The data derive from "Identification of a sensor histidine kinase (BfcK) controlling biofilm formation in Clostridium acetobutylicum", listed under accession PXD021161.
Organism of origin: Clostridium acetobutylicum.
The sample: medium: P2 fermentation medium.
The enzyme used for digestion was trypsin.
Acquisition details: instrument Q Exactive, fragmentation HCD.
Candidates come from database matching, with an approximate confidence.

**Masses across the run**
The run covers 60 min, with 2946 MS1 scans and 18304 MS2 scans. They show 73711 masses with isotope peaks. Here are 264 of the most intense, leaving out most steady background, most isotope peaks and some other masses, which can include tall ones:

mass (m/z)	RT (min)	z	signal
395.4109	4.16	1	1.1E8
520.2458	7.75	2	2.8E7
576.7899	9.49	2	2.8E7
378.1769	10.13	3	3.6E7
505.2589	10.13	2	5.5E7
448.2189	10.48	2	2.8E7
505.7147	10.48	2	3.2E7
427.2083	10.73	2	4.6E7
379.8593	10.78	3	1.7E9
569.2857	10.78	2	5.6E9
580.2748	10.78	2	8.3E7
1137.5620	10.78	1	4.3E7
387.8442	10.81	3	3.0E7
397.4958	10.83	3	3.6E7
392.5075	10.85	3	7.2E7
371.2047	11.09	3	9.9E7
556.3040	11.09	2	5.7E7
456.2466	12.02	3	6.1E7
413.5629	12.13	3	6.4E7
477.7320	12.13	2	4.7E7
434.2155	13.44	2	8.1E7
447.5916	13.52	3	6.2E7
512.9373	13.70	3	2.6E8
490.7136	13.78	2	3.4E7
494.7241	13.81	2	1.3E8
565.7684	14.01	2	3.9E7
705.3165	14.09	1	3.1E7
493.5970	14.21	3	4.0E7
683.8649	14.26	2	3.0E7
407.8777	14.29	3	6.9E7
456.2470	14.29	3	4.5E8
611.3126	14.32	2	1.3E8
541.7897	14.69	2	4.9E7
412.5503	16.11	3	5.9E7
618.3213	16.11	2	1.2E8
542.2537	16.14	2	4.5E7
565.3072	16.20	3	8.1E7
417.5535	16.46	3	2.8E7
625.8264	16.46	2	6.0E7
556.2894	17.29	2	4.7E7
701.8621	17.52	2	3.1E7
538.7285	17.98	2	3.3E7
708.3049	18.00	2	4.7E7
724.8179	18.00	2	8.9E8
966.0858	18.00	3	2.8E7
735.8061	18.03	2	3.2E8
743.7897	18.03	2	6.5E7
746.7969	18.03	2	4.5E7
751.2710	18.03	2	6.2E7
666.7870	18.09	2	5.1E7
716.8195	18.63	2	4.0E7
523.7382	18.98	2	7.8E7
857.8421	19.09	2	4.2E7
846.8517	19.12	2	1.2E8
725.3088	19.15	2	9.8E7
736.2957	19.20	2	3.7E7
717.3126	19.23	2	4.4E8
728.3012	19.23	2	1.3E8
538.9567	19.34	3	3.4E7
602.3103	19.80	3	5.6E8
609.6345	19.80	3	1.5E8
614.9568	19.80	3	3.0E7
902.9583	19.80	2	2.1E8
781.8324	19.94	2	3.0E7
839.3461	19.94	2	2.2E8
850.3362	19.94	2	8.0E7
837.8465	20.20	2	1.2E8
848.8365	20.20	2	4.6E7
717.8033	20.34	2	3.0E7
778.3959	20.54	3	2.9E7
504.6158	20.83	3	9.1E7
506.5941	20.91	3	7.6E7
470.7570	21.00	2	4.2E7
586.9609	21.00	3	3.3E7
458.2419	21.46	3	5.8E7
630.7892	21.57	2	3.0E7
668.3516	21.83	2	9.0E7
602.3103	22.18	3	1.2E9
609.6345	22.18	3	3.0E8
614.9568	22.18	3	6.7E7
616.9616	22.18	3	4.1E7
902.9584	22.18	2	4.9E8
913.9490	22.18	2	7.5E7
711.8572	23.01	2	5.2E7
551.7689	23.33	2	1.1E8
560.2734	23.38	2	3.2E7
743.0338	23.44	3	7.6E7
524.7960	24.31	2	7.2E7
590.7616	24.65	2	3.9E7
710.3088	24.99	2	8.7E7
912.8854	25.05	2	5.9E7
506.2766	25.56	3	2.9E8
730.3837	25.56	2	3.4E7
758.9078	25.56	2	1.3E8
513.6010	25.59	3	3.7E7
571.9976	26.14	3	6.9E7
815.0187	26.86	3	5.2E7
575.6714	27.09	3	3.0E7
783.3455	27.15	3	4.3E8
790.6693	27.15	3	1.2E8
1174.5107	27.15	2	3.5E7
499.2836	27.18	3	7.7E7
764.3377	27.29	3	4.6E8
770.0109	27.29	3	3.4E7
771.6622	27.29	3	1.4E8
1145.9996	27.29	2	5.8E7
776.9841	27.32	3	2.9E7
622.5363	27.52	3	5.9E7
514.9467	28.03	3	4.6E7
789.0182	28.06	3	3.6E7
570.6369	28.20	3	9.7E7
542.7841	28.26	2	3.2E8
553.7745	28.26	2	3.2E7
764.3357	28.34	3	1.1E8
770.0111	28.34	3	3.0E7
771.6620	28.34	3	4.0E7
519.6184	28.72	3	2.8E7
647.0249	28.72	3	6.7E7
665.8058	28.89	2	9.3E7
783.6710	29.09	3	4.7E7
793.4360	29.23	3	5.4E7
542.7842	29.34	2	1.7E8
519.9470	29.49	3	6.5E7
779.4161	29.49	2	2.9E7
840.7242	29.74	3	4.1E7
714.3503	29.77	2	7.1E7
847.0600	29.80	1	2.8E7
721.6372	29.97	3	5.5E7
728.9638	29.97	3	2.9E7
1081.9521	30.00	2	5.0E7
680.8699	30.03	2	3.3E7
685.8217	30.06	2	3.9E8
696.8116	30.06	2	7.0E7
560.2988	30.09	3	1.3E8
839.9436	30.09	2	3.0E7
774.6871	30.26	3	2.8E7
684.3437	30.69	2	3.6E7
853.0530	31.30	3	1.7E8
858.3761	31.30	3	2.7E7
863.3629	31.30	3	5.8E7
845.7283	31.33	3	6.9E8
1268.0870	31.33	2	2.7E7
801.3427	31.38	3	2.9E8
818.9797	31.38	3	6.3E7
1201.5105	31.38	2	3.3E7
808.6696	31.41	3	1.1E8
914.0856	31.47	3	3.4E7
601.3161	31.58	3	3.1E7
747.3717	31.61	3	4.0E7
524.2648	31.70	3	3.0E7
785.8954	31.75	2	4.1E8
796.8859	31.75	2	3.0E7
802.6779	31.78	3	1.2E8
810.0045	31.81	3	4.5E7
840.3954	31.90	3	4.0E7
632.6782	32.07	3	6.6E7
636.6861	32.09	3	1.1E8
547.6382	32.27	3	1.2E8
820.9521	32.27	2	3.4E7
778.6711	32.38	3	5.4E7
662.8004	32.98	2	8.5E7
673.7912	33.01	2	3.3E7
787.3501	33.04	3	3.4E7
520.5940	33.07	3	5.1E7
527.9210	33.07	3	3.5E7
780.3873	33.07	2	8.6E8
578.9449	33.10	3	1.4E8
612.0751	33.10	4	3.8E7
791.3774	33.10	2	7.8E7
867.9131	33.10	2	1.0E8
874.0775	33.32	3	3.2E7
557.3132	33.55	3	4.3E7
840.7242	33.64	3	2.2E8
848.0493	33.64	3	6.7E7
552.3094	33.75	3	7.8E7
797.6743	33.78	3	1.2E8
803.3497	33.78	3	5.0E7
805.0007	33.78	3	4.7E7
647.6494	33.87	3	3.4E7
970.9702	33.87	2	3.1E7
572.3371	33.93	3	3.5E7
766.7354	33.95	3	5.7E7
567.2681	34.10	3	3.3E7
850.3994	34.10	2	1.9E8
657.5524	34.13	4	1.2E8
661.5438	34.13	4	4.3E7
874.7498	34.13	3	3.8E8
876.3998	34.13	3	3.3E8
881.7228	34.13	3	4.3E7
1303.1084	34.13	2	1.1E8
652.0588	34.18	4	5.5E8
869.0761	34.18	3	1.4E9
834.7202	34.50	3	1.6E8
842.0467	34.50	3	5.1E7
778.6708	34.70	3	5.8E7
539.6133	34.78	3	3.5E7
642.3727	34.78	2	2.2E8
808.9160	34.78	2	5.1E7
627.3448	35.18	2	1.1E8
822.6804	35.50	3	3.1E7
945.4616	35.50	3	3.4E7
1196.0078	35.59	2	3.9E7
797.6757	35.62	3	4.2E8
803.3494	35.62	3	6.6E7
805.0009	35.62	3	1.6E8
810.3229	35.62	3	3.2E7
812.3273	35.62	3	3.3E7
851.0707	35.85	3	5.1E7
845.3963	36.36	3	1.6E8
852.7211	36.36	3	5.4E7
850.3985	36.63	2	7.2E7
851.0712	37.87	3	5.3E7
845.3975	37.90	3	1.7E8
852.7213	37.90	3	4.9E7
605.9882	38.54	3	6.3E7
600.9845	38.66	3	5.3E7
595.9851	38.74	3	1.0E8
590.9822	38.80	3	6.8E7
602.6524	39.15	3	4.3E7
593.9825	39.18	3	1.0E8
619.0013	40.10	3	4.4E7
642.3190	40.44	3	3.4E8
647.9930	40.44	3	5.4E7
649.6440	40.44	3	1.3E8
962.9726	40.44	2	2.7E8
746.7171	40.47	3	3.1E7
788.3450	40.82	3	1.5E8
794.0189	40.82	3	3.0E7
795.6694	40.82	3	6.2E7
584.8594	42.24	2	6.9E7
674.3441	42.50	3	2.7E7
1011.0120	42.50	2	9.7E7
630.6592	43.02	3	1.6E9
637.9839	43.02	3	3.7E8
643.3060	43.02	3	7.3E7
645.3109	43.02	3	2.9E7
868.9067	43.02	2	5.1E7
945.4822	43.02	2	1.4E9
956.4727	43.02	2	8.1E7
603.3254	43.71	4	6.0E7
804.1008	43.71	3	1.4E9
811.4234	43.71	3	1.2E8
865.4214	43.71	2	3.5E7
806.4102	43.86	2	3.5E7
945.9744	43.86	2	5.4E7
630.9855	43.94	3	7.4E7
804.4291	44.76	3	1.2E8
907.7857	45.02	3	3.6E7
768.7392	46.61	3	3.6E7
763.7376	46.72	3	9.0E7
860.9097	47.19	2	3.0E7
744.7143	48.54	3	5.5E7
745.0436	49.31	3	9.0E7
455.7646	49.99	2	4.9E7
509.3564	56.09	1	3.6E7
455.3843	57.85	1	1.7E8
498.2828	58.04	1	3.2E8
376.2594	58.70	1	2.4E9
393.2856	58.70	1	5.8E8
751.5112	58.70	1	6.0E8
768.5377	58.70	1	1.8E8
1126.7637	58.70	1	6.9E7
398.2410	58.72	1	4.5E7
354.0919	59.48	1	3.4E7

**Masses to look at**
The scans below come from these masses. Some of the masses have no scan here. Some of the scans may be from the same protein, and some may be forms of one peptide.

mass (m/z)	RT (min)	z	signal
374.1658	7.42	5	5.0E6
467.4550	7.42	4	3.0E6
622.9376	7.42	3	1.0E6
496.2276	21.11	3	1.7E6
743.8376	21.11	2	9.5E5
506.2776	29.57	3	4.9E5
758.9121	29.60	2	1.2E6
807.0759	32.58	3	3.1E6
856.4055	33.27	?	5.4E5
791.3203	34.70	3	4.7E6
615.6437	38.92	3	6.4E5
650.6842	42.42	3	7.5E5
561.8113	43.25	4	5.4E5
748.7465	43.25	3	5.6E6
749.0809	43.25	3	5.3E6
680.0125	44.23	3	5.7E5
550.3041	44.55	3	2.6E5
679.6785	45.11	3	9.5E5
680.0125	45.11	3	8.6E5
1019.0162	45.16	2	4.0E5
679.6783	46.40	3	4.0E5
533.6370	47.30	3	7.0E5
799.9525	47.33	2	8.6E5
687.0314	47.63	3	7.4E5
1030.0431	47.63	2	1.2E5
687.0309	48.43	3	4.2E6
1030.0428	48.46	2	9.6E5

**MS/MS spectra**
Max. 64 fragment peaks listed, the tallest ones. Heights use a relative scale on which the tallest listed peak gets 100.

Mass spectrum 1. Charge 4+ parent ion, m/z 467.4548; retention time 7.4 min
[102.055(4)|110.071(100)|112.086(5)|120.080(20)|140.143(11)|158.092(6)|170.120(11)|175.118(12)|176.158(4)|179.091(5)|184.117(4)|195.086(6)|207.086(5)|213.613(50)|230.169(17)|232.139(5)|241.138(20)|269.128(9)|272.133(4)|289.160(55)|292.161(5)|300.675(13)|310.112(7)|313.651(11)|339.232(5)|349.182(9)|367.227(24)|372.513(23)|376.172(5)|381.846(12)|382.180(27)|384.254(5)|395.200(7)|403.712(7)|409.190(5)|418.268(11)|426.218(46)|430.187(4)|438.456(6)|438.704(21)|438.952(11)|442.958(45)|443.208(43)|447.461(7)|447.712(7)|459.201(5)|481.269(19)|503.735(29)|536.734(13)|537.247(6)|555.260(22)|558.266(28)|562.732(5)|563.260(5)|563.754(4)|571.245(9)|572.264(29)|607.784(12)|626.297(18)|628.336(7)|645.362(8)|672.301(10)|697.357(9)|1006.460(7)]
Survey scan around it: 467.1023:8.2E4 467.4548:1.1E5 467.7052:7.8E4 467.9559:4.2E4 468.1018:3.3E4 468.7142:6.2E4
Labelled peaks: 102.055 (Imm-E), 110.071 (Imm-H), 112.086 (Imm-R-NH3), 120.080 (Imm-F), 158.092 (y1-NH3), 175.118 (y1), 184.117 (b1++), 195.086 (int. HG), 213.613 (y4++), 230.169 (cleaved tag), 232.139 (y2), 241.138 (b2++), 269.128 (y5-H2O++), 272.133 (y3-NH3), 289.160 (y3), 310.112 (int. HGD), 313.651 (y6++), 339.232 (a1), 349.182 (b4-H3PO4++), 367.227 (b1), 382.180 (y7++), 409.190 (y4-NH3), 426.218 (y4), 442.958 (precursor-H3PO4++++), 443.208 (precursor-H3PO4++++ isotope), 459.201 (y9-H2O++), 481.269 (b2), 503.735 (b7-H3PO4++), 536.734 (y10++), 537.247 (y5-H2O), 555.260 (y5), 571.245 (y11-H3PO4++), 572.264 (b8-H3PO4++), 607.784 (b9-H3PO4++), 626.297 (y6), 628.336 (b3), 672.301 (b10-H3PO4++), 697.357 (b4-H3PO4), 1006.460 (b7-H3PO4)
Best match: (+229.16)-HNFS(+79.97)HGDHAEHGGR (confidence 0.99)
From: Pyruvate kinase (pyk, O08309)

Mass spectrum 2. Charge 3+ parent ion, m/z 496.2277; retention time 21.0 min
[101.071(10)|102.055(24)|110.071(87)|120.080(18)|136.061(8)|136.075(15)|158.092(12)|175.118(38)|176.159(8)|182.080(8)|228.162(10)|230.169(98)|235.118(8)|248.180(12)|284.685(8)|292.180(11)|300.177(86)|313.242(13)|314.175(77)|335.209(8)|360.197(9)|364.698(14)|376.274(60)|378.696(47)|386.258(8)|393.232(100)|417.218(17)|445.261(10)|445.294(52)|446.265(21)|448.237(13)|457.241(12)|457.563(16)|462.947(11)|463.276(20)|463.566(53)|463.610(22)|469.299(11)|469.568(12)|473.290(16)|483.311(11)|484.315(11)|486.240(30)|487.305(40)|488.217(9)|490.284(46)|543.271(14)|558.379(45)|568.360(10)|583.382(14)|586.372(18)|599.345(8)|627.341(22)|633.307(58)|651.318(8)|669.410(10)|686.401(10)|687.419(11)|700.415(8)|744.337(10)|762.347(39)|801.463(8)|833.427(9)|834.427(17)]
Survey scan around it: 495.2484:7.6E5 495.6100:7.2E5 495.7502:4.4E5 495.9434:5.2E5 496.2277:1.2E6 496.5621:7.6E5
Labelled peaks: 101.071 (Imm-Q), 102.055 (Imm-E), 110.071 (Imm-H), 120.080 (Imm-F), 136.075 (Imm-Y), 158.092 (y1-NH3), 175.118 (y1), 230.169 (cleaved tag), 235.118 (int. PH), 314.175 (b3++), 360.197 (y3), 378.696 (b4++), 393.232 (b1), 417.218 (y4), 463.566 (precursor-H3PO4+++), 486.240 (y5-H3PO4), 490.284 (b2), 599.345 (a3), 627.341 (b3), 633.307 (y6-H3PO4), 762.347 (y7-H3PO4)
Best match: (+229.16)-YPHEFS(+79.97)GGQR (confidence 0.99)
From: Oligopeptide ABC transporter, ATPase component (CA_C3635, Q97D45)

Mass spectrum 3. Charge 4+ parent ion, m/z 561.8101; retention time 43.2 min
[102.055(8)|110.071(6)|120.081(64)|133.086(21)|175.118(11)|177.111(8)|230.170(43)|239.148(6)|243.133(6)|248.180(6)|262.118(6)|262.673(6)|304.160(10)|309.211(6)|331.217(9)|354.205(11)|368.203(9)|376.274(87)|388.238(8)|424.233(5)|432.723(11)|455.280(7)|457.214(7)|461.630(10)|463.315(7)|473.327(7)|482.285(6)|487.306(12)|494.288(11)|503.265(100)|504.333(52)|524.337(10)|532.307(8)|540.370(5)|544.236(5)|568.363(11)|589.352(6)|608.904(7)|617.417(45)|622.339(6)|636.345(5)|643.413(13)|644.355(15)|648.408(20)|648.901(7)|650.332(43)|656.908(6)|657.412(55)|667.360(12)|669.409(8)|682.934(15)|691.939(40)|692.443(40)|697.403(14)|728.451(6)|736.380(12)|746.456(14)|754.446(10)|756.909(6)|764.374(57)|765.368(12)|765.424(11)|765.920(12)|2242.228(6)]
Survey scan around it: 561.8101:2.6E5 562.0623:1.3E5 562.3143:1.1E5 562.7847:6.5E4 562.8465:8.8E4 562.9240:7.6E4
Labelled peaks: 102.055 (Imm-E), 120.081 (Imm-F), 230.170 (cleaved tag), 243.133 (int. LE), 262.118 (int. FN), 309.211 (y3++), 331.217 (b1), 376.274 (y1), 388.238 (b2), 487.306 (y2-NH3), 494.288 (y8+++), 503.265 (b3), 504.333 (y2), 532.307 (y9+++), 608.904 (y6++), 617.417 (y3), 622.339 (a4), 643.413 (y7-H3PO4++), 644.355 (b8-H3PO4++), 650.332 (b4), 691.939 (y8-H3PO4++), 692.443 (y8-H3PO4++ isotope), 728.451 (y4-H2O), 736.380 (a5), 746.456 (y4), 764.374 (b5), 765.424 (b10-H3PO4++), 765.920 (b10-H3PO4++ isotope)
Best match: (+229.16)-TGDFNPS(+79.97)K(+229.16)LELQK(+229.16) (confidence 0.99)
From: Pyruvate kinase (pyk, O08309)

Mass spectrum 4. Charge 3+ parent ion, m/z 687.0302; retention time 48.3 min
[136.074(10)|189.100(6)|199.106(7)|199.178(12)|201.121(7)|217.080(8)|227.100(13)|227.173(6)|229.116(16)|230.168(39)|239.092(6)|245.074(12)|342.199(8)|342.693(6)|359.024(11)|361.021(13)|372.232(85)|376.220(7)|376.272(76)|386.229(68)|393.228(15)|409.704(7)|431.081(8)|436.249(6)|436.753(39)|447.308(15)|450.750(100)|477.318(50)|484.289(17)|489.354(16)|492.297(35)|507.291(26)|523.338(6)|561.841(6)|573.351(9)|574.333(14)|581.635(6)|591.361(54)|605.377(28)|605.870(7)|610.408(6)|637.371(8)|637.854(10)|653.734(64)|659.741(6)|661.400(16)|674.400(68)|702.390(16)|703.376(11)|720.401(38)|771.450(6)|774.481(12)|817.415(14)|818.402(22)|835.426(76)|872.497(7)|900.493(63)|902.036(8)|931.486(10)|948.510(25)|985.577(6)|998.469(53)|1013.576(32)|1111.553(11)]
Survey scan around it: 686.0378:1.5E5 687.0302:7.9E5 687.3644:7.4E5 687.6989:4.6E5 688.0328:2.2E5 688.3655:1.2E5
Labelled peaks: 136.074 (Imm-Y), 199.106 (int. PE-CO), 199.178 (int. LL-CO), 201.121 (int. LD-CO), 217.080 (int. DE-CO), 227.100 (int. PE), 227.173 (int. LL), 229.116 (int. LD), 230.168 (cleaved tag), 245.074 (int. DE), 342.199 (int. LLD), 376.272 (y1), 393.228 (b1), 409.704 (y5-NH3++), 477.318 (y2), 492.297 (b2), 573.351 (y3-H2O), 574.333 (y3-NH3), 591.361 (y3), 605.377 (b3), 674.400 (b4-H3PO4), 702.390 (y4-H2O), 703.376 (y4-NH3), 720.401 (y4), 771.450 (b5-H3PO4), 817.415 (y5-H2O), 818.402 (y5-NH3), 835.426 (y5), 900.493 (b6-H3PO4), 931.486 (y6-NH3), 948.510 (y6), 998.469 (b6), 1013.576 (b7-H3PO4), 1111.553 (b7)
Best match: (+229.16)-YVIS(+79.97)PELLDENTK(+229.16) (confidence 0.99)
From: S-adenosylmethionine synthase (metK, Q97F85)

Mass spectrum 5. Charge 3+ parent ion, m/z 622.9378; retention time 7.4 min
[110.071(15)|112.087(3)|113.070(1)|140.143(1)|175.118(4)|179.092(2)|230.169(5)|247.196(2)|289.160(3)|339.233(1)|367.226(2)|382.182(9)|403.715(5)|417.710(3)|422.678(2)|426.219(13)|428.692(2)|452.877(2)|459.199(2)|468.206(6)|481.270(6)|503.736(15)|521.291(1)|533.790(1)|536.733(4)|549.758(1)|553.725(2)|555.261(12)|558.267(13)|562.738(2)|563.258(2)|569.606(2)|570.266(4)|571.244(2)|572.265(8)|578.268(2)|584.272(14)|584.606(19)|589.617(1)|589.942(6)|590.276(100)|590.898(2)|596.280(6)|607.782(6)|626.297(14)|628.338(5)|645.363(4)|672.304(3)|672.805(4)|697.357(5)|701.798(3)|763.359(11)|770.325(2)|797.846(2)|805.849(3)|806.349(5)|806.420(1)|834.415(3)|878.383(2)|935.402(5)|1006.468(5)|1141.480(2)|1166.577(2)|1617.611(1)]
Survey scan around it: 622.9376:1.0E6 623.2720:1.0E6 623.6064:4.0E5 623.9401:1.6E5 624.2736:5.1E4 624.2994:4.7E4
The same neutral mass as scan 1, at another charge and at about the same time. The peaks in common include that scan's b3, y1, y3, y4, y5, y6, y7++ and y10++.
Labelled peaks: 110.071 (Imm-H), 112.087 (Imm-R-NH3), 175.118 (y1), 230.169 (cleaved tag), 289.160 (y3), 339.233 (a1), 367.226 (b1), 382.182 (y7++), 417.710 (b5-H3PO4++), 426.219 (y4), 459.199 (y9-H2O++), 468.206 (y9++), 481.270 (b2), 503.736 (b7-H3PO4++), 536.733 (y10++), 555.261 (y5), 571.244 (y11-H3PO4++), 572.265 (b8-H3PO4++), 590.276 (precursor-H3PO4+++), 607.782 (b9-H3PO4++), 626.297 (y6), 628.338 (b3), 672.304 (b10-H3PO4++), 672.805 (b10-H3PO4++ isotope), 697.357 (b4-H3PO4), 701.798 (y13-H3PO4++), 763.359 (y7), 834.415 (b5-H3PO4), 878.383 (y8), 935.402 (y9), 1006.468 (b7-H3PO4), 1141.480 (y11-H3PO4)
Best match: (+229.16)-HNFS(+79.97)HGDHAEHGGR (confidence 0.99)
From: Pyruvate kinase (pyk, O08309)

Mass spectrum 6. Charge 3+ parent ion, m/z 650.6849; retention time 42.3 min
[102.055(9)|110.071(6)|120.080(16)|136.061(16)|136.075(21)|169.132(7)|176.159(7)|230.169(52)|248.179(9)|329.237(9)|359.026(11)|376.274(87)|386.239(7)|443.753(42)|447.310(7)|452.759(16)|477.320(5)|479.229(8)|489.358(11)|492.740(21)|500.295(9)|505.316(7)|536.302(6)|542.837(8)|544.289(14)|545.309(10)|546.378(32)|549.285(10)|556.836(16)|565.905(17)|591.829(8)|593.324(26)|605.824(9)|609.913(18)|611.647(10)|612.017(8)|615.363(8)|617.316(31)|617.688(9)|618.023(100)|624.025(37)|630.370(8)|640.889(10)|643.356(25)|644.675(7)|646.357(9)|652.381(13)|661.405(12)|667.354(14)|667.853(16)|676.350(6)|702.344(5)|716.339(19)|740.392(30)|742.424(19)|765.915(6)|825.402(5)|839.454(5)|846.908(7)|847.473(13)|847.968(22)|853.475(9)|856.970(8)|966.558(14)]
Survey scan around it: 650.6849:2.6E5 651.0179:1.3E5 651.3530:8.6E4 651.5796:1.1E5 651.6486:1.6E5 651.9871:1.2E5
Labelled peaks: 120.080 (Imm-F), 230.169 (cleaved tag), 376.274 (y1), 386.239 (b3-H3PO4++), 443.753 (b4-H3PO4++), 492.740 (b4++), 500.295 (b5-H3PO4++), 536.302 (y2), 549.285 (b5++), 556.836 (b6-H3PO4++), 593.324 (y3), 605.824 (b6++), 618.023 (precursor-H3PO4+++), 630.370 (b7-H3PO4++), 644.675 (precursor-H2O+++), 740.392 (y4), 853.475 (y5), 966.558 (y6)
Best match: (+229.16)-DK(+229.16)S(+79.97)DLIFGC(+57.02)K(+229.16) (confidence 0.99)
From: Pyruvate kinase (pyk, O08309)

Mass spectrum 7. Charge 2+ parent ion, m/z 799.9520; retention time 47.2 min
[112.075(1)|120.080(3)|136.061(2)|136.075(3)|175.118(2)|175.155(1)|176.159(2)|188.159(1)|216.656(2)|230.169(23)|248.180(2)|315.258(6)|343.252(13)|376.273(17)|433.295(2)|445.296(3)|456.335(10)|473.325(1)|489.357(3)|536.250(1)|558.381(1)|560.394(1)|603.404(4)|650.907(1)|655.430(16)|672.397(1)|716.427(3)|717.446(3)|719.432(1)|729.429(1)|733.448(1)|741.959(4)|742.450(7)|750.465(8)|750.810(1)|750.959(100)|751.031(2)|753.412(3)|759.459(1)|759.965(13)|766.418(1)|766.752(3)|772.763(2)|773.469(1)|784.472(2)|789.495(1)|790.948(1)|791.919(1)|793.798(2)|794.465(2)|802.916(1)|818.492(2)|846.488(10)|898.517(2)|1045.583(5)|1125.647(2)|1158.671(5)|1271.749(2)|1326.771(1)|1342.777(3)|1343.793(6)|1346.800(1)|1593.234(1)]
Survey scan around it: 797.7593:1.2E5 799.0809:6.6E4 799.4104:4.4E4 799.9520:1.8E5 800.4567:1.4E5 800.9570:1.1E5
Labelled peaks: 120.080 (Imm-F), 230.169 (cleaved tag), 315.258 (a1), 343.252 (b1), 376.273 (y1), 445.296 (y2-H3PO4), 456.335 (b2), 558.381 (y3-H3PO4), 603.404 (b3), 655.430 (y4-H3PO4), 717.446 (b4), 750.959 (precursor-H3PO4++), 753.412 (y4), 784.472 (y5-H3PO4), 790.948 (precursor-H2O++), 818.492 (a5), 846.488 (b5), 898.517 (y6-H3PO4), 1045.583 (y7-H3PO4), 1125.647 (b8-H3PO4), 1158.671 (y8-H3PO4)
Best match: (+229.16)-IIFNEPIS(+79.97)K(+229.16) (confidence 0.99)
From: Cyclopropane fatty acid synthase (cfa, Q97KP0)

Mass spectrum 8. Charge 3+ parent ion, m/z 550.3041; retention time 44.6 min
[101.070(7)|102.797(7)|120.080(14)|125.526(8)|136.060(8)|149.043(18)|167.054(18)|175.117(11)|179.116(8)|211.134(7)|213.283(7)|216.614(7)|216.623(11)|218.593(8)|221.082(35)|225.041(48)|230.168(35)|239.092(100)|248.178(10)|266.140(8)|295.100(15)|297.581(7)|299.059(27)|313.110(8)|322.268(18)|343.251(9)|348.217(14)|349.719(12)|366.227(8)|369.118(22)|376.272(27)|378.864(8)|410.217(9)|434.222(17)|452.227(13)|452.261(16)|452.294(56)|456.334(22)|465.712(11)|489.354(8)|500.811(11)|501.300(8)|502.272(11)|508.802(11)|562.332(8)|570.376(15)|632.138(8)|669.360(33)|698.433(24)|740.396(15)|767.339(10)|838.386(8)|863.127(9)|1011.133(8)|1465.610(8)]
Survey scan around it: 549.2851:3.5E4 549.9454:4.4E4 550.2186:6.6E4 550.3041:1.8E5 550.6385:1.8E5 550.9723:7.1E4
Labelled peaks: 101.070 (Imm-Q), 175.117 (y1), 230.168 (cleaved tag), 343.251 (b1), 456.334 (b2), 570.376 (b3), 669.360 (y6-H3PO4), 698.433 (b4), 740.396 (y7-H3PO4), 767.339 (y6)
Best match: (+229.16)-LLNQLAPNS(+79.97)LTR (confidence 0.60); (+229.16)-LLNQLAPNSLT(+79.97)R (confidence 0.40)
Localization is not certain.
From: 7-cyano-7-deazaguanine synthase (queC, Q97D53)

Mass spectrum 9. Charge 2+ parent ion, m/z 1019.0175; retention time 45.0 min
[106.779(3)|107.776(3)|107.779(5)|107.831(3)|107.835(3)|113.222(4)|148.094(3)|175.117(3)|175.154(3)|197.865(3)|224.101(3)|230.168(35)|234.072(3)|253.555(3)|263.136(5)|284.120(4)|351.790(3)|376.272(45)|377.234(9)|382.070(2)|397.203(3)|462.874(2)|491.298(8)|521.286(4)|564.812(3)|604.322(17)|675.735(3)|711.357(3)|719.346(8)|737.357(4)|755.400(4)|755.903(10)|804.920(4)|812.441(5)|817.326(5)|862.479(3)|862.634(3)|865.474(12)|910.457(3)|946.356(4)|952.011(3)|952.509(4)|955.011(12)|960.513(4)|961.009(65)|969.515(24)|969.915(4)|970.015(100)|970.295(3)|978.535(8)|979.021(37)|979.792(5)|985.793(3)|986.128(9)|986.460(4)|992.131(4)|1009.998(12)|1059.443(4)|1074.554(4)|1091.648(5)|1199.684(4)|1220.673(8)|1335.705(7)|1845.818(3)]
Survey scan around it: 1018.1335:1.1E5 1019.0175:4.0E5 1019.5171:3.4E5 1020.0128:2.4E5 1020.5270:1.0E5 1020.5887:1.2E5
Labelled peaks: 230.168 (cleaved tag), 376.272 (y1), 377.234 (b1), 491.298 (y2), 521.286 (b3), 604.322 (b4-H3PO4), 719.346 (b5-H3PO4), 817.326 (b5), 865.474 (y6), 946.356 (b6), 970.015 (precursor-H3PO4++), 1009.998 (precursor-H2O++), 1059.443 (b7), 1074.554 (b8-H3PO4), 1091.648 (y8), 1220.673 (y9), 1335.705 (y10)
Best match: (+229.16)-FGST(+79.97)DELISTSVDK(+229.16) (confidence 0.95)
From: Pyruvate kinase (pyk, O08309)

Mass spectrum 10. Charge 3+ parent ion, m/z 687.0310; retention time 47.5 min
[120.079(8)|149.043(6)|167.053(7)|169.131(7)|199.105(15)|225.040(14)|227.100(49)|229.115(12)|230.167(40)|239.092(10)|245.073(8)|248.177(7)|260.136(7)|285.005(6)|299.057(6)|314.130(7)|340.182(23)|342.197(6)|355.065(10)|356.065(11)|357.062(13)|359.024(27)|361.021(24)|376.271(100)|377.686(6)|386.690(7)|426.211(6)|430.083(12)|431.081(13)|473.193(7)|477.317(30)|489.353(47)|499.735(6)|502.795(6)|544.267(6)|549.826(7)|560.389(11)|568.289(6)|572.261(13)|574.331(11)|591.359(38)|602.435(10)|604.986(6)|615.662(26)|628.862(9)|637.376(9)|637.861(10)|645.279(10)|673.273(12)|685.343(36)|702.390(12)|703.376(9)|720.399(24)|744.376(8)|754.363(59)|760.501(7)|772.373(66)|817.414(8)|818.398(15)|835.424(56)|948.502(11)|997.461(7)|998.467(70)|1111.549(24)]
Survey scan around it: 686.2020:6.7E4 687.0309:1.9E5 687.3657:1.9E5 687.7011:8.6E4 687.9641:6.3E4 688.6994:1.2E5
The same precursor as scan 4. A modification may sit on another residue here, which would move the fragments between the two sites. Shared peaks include scan 4's b6, b7, y1, y2, y3, y4, y5 and y6.
Labelled peaks: 199.105 (int. PE-CO), 227.100 (int. PE), 229.115 (int. LD), 230.167 (cleaved tag), 245.073 (int. DE), 314.130 (int. SPE), 340.182 (int. PEL), 342.197 (int. LLD), 376.271 (y1), 473.193 (b1), 477.317 (y2), 544.267 (a2), 568.289 (int. PELLD), 572.261 (b2), 574.331 (y3-NH3), 591.359 (y3), 685.343 (b3), 702.390 (y4-H2O), 703.376 (y4-NH3), 720.399 (y4), 744.376 (a4), 754.363 (b4-H2O), 772.373 (b4), 817.414 (y5-H2O), 818.398 (y5-NH3), 835.424 (y5), 948.502 (y6), 998.467 (b6), 1111.549 (b7)
Best match: (+229.16)-Y(+79.97)VISPELLDENTK(+229.16) (confidence 0.99)
From: S-adenosylmethionine synthase (metK, Q97F85)

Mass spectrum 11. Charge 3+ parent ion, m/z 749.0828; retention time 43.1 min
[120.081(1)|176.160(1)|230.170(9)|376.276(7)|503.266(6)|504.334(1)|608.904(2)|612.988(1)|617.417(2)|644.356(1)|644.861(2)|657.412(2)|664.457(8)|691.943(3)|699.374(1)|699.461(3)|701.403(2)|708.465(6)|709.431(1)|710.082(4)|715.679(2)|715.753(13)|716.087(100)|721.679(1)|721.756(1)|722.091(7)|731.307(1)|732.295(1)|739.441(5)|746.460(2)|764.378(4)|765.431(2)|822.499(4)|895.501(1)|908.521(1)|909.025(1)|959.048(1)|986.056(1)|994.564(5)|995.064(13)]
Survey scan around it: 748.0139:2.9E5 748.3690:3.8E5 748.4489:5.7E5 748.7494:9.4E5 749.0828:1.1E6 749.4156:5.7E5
Labelled peaks: 120.081 (Imm-F), 230.170 (cleaved tag), 376.276 (y1), 503.266 (b3), 504.334 (y2), 608.904 (y6++), 617.417 (y3), 644.356 (b8-H3PO4++), 644.861 (b8-H3PO4++ isotope), 691.943 (y8-H3PO4++), 716.087 (precursor-H3PO4+++), 746.460 (y4), 764.378 (b5), 822.499 (y10-H3PO4++), 908.521 (y12-H3PO4++), 909.025 (y12-H3PO4++ isotope)
Best match: (+229.16)-TGDFNPS(+79.97)K(+229.16)LELQK(+229.16) via the M+1 peak (confidence 0.99)
From: Pyruvate kinase (pyk, O08309)

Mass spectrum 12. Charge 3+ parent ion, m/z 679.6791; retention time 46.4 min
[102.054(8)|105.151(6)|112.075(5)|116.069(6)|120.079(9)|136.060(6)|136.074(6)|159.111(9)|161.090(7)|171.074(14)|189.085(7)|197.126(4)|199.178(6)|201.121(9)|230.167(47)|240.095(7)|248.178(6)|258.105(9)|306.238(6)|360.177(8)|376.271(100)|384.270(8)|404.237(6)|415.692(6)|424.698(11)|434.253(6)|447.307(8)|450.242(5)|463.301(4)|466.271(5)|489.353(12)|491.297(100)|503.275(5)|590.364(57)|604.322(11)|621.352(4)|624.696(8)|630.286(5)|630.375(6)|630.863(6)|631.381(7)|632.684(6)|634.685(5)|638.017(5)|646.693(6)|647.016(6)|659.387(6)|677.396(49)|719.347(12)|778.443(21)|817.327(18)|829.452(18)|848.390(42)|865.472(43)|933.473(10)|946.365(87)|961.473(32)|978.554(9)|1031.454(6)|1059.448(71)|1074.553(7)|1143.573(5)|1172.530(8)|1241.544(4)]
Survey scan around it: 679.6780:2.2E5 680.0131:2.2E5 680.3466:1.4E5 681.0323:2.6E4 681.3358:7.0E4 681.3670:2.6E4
Same neutral mass as scan 9, in a different charge state. A modification may sit on another residue here, which would move the fragments between the two sites. The peaks in common include scan 9's b5, b6, b7, y1, y2 and y6.
Labelled peaks: 102.054 (Imm-E), 120.079 (Imm-F), 161.090 (int. ST-CO), 171.074 (int. ST-H2O), 189.085 (int. ST), 201.121 (int. IS), 230.167 (cleaved tag), 376.271 (y1), 434.253 (b2), 491.297 (y2), 503.275 (b3-H3PO4), 590.364 (y3), 604.322 (b4-H3PO4), 647.016 (precursor-H3PO4+++), 659.387 (y4-H2O), 677.396 (y4), 719.347 (b5-H3PO4), 778.443 (y5), 817.327 (b5), 848.390 (b6-H3PO4), 865.472 (y6), 946.365 (b6), 961.473 (b7-H3PO4), 978.554 (y7), 1031.454 (a7), 1059.448 (b7), 1074.553 (b8-H3PO4), 1172.530 (b8), 1241.544 (b9-H2O)
Best match: (+229.16)-FGS(+79.97)TDELISTSVDK(+229.16) (confidence 0.80); (+229.16)-FGST(+79.97)DELISTSVDK(+229.16) (confidence 0.15)
Localization is not certain.
From: Pyruvate kinase (pyk, O08309)

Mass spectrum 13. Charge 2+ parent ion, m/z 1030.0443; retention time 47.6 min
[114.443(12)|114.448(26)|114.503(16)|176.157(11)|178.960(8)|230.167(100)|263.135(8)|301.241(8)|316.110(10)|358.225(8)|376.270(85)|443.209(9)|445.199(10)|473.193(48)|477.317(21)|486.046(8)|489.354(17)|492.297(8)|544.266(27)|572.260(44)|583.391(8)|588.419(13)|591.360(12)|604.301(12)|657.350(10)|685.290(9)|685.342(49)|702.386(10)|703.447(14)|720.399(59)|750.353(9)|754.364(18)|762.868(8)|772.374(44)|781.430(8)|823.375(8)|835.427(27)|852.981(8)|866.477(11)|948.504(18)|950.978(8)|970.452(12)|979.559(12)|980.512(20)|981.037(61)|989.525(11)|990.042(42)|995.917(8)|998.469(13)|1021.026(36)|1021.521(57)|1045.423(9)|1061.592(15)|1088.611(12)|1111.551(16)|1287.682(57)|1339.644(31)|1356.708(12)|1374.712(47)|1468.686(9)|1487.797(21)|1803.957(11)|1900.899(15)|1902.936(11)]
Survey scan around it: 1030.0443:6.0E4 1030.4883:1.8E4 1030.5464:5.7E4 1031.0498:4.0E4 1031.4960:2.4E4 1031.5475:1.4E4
The same neutral mass as scan 10, in a different charge state and at about the same time. Shared peaks include scan 10's b6, b7, y1, y2, y3, y4, y5 and y6.
Labelled peaks: 230.167 (cleaved tag), 376.270 (y1), 445.199 (a1), 473.193 (b1), 477.317 (y2), 544.266 (a2), 572.260 (b2), 591.360 (y3), 657.350 (a3), 685.342 (b3), 702.386 (y4-H2O), 720.399 (y4), 754.364 (b4-H2O), 772.374 (b4), 835.427 (y5), 948.504 (y6), 981.037 (precursor-H3PO4++), 998.469 (b6), 1021.026 (precursor-H2O++), 1021.521 (precursor-NH3++), 1061.592 (y7), 1111.551 (b7), 1287.682 (y9), 1356.708 (y10-H2O), 1374.712 (y10), 1468.686 (b10), 1487.797 (y11)
Best match: (+229.16)-Y(+79.97)VISPELLDENTK(+229.16) (confidence 0.99)
From: S-adenosylmethionine synthase (metK, Q97F85)

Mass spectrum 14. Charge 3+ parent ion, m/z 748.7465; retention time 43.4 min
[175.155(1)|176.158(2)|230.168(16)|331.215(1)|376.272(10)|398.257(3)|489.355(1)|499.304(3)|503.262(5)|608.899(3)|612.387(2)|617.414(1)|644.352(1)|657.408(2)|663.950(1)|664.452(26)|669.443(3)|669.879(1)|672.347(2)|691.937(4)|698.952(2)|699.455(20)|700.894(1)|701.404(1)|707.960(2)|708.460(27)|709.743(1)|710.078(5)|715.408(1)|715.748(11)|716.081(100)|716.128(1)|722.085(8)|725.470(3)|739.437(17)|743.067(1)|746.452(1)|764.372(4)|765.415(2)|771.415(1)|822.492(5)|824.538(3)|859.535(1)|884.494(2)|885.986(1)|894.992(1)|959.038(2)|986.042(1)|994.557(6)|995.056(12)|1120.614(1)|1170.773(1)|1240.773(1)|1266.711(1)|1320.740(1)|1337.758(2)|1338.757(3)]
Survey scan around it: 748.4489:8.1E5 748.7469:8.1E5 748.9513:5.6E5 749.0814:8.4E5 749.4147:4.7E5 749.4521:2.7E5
The same neutral mass as scan 3, at another charge and at about the same time. The peaks in common include that scan's b1, b3, b5, y1, y3, y4 and y6++.
Labelled peaks: 230.168 (cleaved tag), 331.215 (b1), 376.272 (y1), 503.262 (b3), 608.899 (y6++), 617.414 (y3), 644.352 (b8-H3PO4++), 691.937 (y8-H3PO4++), 700.894 (b9-H3PO4++), 716.081 (precursor-H3PO4+++), 743.067 (precursor-NH3+++), 746.452 (y4), 764.372 (b5), 765.415 (b10-H3PO4++), 822.492 (y10-H3PO4++), 859.535 (y5), 885.986 (b12-H3PO4++)
Best match: (+229.16)-TGDFNPS(+79.97)K(+229.16)LELQK(+229.16) (confidence 0.98)
From: Pyruvate kinase (pyk, O08309)

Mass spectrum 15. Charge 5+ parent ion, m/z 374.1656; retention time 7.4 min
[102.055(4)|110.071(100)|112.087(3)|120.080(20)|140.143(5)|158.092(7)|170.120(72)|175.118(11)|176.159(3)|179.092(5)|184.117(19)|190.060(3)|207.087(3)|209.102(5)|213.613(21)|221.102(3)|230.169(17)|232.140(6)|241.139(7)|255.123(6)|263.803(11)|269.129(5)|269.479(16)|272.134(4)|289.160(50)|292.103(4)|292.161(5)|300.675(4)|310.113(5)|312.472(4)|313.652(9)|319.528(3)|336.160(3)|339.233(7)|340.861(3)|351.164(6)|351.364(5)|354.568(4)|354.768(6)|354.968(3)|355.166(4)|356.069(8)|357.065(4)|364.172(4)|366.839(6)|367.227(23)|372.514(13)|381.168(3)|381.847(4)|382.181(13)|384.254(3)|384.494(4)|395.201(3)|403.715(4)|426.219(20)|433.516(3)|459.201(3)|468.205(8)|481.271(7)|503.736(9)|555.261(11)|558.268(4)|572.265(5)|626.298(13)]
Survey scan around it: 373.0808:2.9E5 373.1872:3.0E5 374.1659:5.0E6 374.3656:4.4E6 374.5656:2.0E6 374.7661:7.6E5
Same neutral mass as scan 5, at another charge and at about the same time. Recurring here: scan 5's b2, y1, y3, y4, y5, y6, y7++ and y9++.
Labelled peaks: 102.055 (Imm-E), 110.071 (Imm-H), 112.087 (Imm-R-NH3), 120.080 (Imm-F), 158.092 (y1-NH3), 175.118 (y1), 184.117 (b1++), 209.102 (int. HA), 213.613 (y4++), 230.169 (cleaved tag), 232.140 (y2), 241.139 (b2++), 255.123 (y7+++), 269.129 (y5-H2O++), 272.134 (y3-NH3), 289.160 (y3), 310.113 (int. HGD), 312.472 (y9+++), 313.652 (y6++), 339.233 (a1), 354.568 (precursor-H3PO4^5), 354.768 (precursor-H3PO4^5 isotope), 354.968 (precursor-H3PO4^5 2nd isotope), 355.166 (precursor-H3PO4^5 3rd isotope), 367.227 (b1), 382.181 (y7++), 426.219 (y4), 459.201 (y9-H2O++), 468.205 (y9++), 481.271 (b2), 503.736 (b7-H3PO4++), 555.261 (y5), 572.265 (b8-H3PO4++), 626.298 (y6)
Best match: (+229.16)-HNFS(+79.97)HGDHAEHGGR (confidence 0.99)
From: Pyruvate kinase (pyk, O08309)

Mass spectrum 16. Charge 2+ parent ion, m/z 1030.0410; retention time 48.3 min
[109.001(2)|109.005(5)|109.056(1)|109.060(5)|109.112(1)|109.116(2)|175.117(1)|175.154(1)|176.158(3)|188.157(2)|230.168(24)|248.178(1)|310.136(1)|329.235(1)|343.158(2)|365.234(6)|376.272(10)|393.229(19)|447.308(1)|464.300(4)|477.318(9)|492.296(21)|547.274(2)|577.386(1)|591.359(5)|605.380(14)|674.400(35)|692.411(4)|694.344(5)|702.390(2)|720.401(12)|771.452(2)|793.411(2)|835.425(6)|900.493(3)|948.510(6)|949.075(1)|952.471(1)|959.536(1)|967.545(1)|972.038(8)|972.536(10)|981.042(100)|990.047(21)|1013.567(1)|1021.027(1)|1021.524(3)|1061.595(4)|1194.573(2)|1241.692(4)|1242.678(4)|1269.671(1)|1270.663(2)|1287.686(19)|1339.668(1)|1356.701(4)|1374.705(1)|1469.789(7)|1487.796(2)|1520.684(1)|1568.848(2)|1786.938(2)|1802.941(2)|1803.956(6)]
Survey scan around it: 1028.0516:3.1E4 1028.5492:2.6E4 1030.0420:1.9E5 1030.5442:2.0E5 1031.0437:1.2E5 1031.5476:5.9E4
The same neutral mass as scan 4, in a different charge state and at about the same time. Recurring here: scan 4's b2, b3, y1, y2, y3, y4, y5 and y6.
Labelled peaks: 230.168 (cleaved tag), 365.234 (a1), 376.272 (y1), 393.229 (b1), 464.300 (a2), 477.318 (y2), 492.296 (b2), 577.386 (a3), 591.359 (y3), 605.380 (b3), 674.400 (b4-H3PO4), 702.390 (y4-H2O), 720.401 (y4), 771.452 (b5-H3PO4), 835.425 (y5), 900.493 (b6-H3PO4), 948.510 (y6), 981.042 (precursor-H3PO4++), 1013.567 (b7-H3PO4), 1021.027 (precursor-H2O++), 1021.524 (precursor-NH3++), 1061.595 (y7), 1241.692 (b9-H3PO4), 1269.671 (y9-H2O), 1270.663 (y9-NH3), 1287.686 (y9), 1339.668 (b9), 1356.701 (y10-H3PO4), 1469.789 (y11-H3PO4), 1568.848 (y12-H3PO4)
Best match: (+229.16)-YVIS(+79.97)PELLDENTK(+229.16) (confidence 0.99)
From: S-adenosylmethionine synthase (metK, Q97F85)

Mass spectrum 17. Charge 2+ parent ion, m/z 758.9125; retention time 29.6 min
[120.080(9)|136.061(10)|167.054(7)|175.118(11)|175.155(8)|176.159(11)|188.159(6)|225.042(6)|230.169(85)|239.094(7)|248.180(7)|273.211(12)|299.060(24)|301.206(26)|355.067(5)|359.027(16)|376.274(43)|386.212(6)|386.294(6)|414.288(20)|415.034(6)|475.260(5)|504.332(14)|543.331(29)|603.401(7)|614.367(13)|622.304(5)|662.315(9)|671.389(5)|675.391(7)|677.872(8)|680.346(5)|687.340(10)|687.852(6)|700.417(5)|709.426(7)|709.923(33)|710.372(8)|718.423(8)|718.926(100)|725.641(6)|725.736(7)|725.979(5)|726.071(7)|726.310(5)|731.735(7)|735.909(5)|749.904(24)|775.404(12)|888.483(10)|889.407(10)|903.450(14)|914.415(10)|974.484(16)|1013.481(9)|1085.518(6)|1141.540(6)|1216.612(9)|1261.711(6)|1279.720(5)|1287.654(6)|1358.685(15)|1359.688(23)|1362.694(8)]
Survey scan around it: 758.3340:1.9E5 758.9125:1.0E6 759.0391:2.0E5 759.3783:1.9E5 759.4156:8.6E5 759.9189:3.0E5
Labelled peaks: 230.169 (cleaved tag), 273.211 (a1), 301.206 (b1), 376.274 (y1), 386.294 (a2), 414.288 (b2), 504.332 (y2), 543.331 (b3), 603.401 (y3), 614.367 (b4), 671.389 (b5), 709.923 (precursor-H3PO4++), 749.904 (precursor-H2O++), 903.450 (y5), 914.415 (b6), 974.484 (y6), 1013.481 (b7), 1085.518 (y7-H2O), 1141.540 (b8), 1216.612 (y8)
Best match: (+229.16)-ALEAGY(+79.97)VQK(+229.16) (confidence 0.99)
From: Pyruvate kinase (pyk, O08309)

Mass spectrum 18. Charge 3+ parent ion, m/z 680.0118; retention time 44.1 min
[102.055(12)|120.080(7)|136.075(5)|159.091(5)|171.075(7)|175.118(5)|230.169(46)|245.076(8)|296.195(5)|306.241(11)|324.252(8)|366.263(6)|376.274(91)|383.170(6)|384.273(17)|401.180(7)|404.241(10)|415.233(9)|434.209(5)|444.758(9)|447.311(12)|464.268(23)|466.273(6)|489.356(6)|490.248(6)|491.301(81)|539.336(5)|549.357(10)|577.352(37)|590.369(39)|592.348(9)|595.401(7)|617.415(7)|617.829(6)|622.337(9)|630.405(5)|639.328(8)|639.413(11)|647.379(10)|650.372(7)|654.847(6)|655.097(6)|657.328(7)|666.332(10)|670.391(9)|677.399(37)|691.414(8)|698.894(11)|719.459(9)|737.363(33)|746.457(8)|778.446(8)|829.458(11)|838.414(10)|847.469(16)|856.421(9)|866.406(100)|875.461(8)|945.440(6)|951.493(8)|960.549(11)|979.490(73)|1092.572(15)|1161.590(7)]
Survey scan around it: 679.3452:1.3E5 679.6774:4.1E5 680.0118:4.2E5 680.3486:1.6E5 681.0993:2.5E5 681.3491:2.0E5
Labelled peaks: 102.055 (Imm-E), 120.080 (Imm-F), 230.169 (cleaved tag), 245.076 (int. DE), 376.274 (y1), 491.301 (y2), 590.369 (y3), 622.337 (b4), 677.399 (y4), 737.363 (b5), 778.446 (y5), 838.414 (a6), 847.469 (y6-H3PO4), 866.406 (b6), 945.440 (y6), 951.493 (a7), 960.549 (y7-H3PO4), 979.490 (b7), 1092.572 (b8), 1161.590 (b9-H3PO4)
Best match: (+229.16)-FGSTDELIS(+79.97)TSVDK(+229.16) via the M+1 peak (confidence 0.95)
From: Pyruvate kinase (pyk, O08309)

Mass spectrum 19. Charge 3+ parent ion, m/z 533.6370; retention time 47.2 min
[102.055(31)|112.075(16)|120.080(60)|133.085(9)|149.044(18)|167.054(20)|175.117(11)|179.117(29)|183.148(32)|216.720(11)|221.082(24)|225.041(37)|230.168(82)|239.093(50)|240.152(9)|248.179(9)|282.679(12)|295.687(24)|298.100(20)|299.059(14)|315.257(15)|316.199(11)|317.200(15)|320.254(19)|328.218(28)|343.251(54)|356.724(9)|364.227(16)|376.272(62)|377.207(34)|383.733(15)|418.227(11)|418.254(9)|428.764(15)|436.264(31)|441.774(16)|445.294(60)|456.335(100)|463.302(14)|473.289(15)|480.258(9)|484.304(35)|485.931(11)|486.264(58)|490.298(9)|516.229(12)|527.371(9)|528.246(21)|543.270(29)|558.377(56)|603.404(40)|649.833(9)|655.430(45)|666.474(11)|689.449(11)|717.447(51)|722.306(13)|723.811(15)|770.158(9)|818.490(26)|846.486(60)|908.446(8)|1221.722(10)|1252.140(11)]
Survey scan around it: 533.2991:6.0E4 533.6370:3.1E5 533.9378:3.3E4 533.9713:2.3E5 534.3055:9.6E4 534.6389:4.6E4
Same neutral mass as scan 7, at another charge and at about the same time. The peaks in common include that scan's b1, b2, b3, b4, b5 and y1.
Labelled peaks: 102.055 (Imm-E), 120.080 (Imm-F), 230.168 (cleaved tag), 315.257 (a1), 328.218 (y4-H3PO4++), 343.251 (b1), 376.272 (y1), 377.207 (y4++), 445.294 (y2-H3PO4), 456.335 (b2), 543.270 (y2), 558.377 (y3-H3PO4), 603.404 (b3), 655.430 (y4-H3PO4), 689.449 (a4), 717.447 (b4), 818.490 (a5), 846.486 (b5)
Best match: (+229.16)-IIFNEPIS(+79.97)K(+229.16) (confidence 0.99)
From: Cyclopropane fatty acid synthase (cfa, Q97KP0)

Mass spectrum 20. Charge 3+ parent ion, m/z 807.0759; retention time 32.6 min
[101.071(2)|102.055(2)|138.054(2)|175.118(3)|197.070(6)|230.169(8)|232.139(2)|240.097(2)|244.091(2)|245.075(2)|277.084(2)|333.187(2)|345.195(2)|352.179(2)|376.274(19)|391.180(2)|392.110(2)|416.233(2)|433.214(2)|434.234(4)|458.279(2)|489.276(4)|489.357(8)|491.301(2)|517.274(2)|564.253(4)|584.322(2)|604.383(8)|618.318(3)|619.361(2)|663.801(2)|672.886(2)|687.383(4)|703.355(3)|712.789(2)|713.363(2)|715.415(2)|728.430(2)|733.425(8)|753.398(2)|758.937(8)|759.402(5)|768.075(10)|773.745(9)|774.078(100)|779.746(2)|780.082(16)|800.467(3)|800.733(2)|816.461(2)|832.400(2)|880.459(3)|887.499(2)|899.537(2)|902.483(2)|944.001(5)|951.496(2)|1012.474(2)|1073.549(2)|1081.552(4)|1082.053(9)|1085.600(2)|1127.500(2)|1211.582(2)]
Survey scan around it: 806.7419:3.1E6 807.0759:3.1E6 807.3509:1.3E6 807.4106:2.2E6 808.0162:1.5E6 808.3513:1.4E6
Labelled peaks: 102.055 (Imm-E), 175.118 (y1), 230.169 (cleaved tag), 232.139 (y2), 333.187 (y3), 416.233 (b2), 434.234 (y4), 517.274 (b3), 618.318 (y10-H3PO4++), 687.383 (b5), 774.078 (precursor-H3PO4+++), 800.467 (b6), 800.733 (precursor-H2O+++), 899.537 (b7), 902.483 (b14++), 944.001 (b15-H3PO4++), 1073.549 (b18-H3PO4++), 1085.600 (b9)
Best match: (+229.16)-GETLGLVGESGC(+57.02)GK(+229.16)T(+79.97)TTGR via the M+1 peak (confidence 0.50); (+229.16)-GETLGLVGES(+79.97)GC(+57.02)GK(+229.16)TTTGR via the M+1 peak (confidence 0.45)
Localization is not certain.
From: Oligopeptide ABC transporter, ATPase component (CA_C3635, Q97D45)

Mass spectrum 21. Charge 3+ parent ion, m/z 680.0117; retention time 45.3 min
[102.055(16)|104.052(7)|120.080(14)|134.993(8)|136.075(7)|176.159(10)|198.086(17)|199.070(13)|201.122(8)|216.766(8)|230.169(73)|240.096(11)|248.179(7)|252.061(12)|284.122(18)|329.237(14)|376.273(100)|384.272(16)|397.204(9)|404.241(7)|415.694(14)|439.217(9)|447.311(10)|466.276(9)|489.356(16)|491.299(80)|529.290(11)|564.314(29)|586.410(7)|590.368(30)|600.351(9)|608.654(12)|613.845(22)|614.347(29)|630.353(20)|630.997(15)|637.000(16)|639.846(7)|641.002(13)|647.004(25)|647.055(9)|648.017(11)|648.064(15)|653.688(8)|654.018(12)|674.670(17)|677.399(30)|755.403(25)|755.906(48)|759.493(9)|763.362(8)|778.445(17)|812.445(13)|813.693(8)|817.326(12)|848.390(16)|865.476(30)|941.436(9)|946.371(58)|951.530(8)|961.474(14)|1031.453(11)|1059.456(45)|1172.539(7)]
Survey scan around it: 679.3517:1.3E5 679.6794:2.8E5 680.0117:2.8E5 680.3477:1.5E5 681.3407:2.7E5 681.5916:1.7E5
Labelled peaks: 102.055 (Imm-E), 120.080 (Imm-F), 230.169 (cleaved tag), 376.273 (y1), 491.299 (y2), 590.368 (y3), 677.399 (y4), 778.445 (y5), 817.326 (b5), 848.390 (b6-H3PO4), 865.476 (y6), 946.371 (b6), 961.474 (b7-H3PO4), 1031.453 (a7), 1059.456 (b7), 1172.539 (b8)
Best match: (+229.16)-FGS(+79.97)TDELISTSVDK(+229.16) via the M+1 peak (confidence 0.55); (+229.16)-FGST(+79.97)DELISTSVDK(+229.16) via the M+1 peak (confidence 0.45)
Localization is not certain.
From: Pyruvate kinase (pyk, O08309)

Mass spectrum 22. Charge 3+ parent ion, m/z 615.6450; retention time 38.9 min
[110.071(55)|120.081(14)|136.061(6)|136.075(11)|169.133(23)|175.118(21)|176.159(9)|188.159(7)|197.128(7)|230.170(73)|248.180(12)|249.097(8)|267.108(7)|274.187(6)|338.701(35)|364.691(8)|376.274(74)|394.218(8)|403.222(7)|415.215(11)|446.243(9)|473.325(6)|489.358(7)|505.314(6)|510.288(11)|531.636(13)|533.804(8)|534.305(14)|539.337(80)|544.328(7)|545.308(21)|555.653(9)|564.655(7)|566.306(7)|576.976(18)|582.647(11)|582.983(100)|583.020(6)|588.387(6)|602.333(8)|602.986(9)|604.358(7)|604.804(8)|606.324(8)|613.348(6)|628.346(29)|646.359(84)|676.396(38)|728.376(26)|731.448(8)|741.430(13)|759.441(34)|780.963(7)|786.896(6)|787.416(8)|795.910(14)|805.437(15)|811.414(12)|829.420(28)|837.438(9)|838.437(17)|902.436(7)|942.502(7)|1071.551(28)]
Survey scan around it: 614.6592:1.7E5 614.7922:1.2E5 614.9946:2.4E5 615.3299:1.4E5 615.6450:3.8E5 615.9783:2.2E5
Labelled peaks: 110.071 (Imm-H), 136.075 (Imm-Y), 230.170 (cleaved tag), 249.097 (int. EH-H2O), 267.108 (int. EH), 338.701 (y3++), 376.274 (y1), 394.218 (y4-H2O++), 403.222 (y4++), 510.288 (y6++), 539.337 (y2), 544.328 (b3), 582.983 (precursor-H3PO4+++), 604.804 (b9-H3PO4++), 613.348 (b4-H3PO4), 676.396 (y3), 728.376 (b5-H3PO4), 805.437 (y4), 829.420 (b6-H3PO4), 942.502 (b7-H3PO4), 1071.551 (b8-H3PO4)
Best match: (+229.16)-NSIS(+79.97)DTIEHYK(+229.16) (confidence 0.90); (+229.16)-NS(+79.97)ISDTIEHYK(+229.16) (confidence 0.05)
Localization is not certain.
From: Transcription antitermination protein NusB (nusB, Q97HC8)

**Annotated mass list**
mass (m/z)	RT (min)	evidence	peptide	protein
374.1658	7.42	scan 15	(+229.16)-HNFS(+79.97)HGDHAEHGGR	pyk
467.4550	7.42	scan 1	(+229.16)-HNFS(+79.97)HGDHAEHGGR	pyk
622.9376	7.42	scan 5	(+229.16)-HNFS(+79.97)HGDHAEHGGR	pyk
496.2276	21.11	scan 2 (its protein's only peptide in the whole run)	(+229.16)-YPHEFS(+79.97)GGQR	Oligopeptide ABC transporter, ATPase component (Q97D45) (rests on one peptide)
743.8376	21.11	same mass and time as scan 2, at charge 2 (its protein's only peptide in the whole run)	(+229.16)-YPHEFS(+79.97)GGQR	Oligopeptide ABC transporter, ATPase component (Q97D45) (rests on one peptide)
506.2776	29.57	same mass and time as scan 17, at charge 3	(+229.16)-ALEAGY(+79.97)VQK(+229.16)	pyk
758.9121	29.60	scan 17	(+229.16)-ALEAGY(+79.97)VQK(+229.16)	pyk
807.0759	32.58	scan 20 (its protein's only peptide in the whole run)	(+229.16)-GETLGLVGESGC(+57.02)GK(+229.16)T(+79.97)TTGR via the M+1 peak (site uncertain)	Oligopeptide ABC transporter, ATPase component (Q97D45) (rests on one peptide)
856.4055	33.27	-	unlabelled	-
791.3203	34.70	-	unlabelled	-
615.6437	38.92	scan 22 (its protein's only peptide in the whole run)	(+229.16)-NSIS(+79.97)DTIEHYK(+229.16) (site uncertain)	nusB (rests on one peptide)
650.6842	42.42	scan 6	(+229.16)-DK(+229.16)S(+79.97)DLIFGC(+57.02)K(+229.16)	pyk
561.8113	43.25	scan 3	(+229.16)-TGDFNPS(+79.97)K(+229.16)LELQK(+229.16)	pyk
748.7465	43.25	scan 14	(+229.16)-TGDFNPS(+79.97)K(+229.16)LELQK(+229.16)	pyk
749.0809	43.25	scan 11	(+229.16)-TGDFNPS(+79.97)K(+229.16)LELQK(+229.16) via the M+1 peak	pyk
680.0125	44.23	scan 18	(+229.16)-FGSTDELIS(+79.97)TSVDK(+229.16) via the M+1 peak	pyk
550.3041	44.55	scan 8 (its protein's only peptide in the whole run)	(+229.16)-LLNQLAPNS(+79.97)LTR (site uncertain)	queC (rests on one peptide)
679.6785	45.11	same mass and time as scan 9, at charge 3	(+229.16)-FGST(+79.97)DELISTSVDK(+229.16)	pyk
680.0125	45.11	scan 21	(+229.16)-FGS(+79.97)TDELISTSVDK(+229.16) via the M+1 peak (site uncertain)	pyk
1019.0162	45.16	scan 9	(+229.16)-FGST(+79.97)DELISTSVDK(+229.16)	pyk
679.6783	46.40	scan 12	(+229.16)-FGS(+79.97)TDELISTSVDK(+229.16) (site uncertain)	pyk
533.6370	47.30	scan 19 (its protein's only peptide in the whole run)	(+229.16)-IIFNEPIS(+79.97)K(+229.16)	cfa (rests on one peptide)
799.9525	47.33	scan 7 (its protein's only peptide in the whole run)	(+229.16)-IIFNEPIS(+79.97)K(+229.16)	cfa (rests on one peptide)
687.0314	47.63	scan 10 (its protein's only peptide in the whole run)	(+229.16)-Y(+79.97)VISPELLDENTK(+229.16)	metK (rests on one peptide)
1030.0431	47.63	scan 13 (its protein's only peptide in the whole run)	(+229.16)-Y(+79.97)VISPELLDENTK(+229.16)	metK (rests on one peptide)
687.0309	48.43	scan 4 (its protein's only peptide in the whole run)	(+229.16)-YVIS(+79.97)PELLDENTK(+229.16)	metK (rests on one peptide)
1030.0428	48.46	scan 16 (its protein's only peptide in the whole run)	(+229.16)-YVIS(+79.97)PELLDENTK(+229.16)	metK (rests on one peptide)

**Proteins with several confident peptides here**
- Scans 1, 3, 5, 6, 9, 11, 12, 14, 15, 17, 18 and 21: 5 peptides of Pyruvate kinase (pyk, O08309). These scans cover residues 33-46, 74-86, 173-182 and 424-446 of its 473 residues.
- Scans 2 and 20: 2 peptides of Oligopeptide ABC transporter, ATPase component (CA_C3635, Q97D45). These scans cover residues 68-86 and 178-187 of its 350 residues.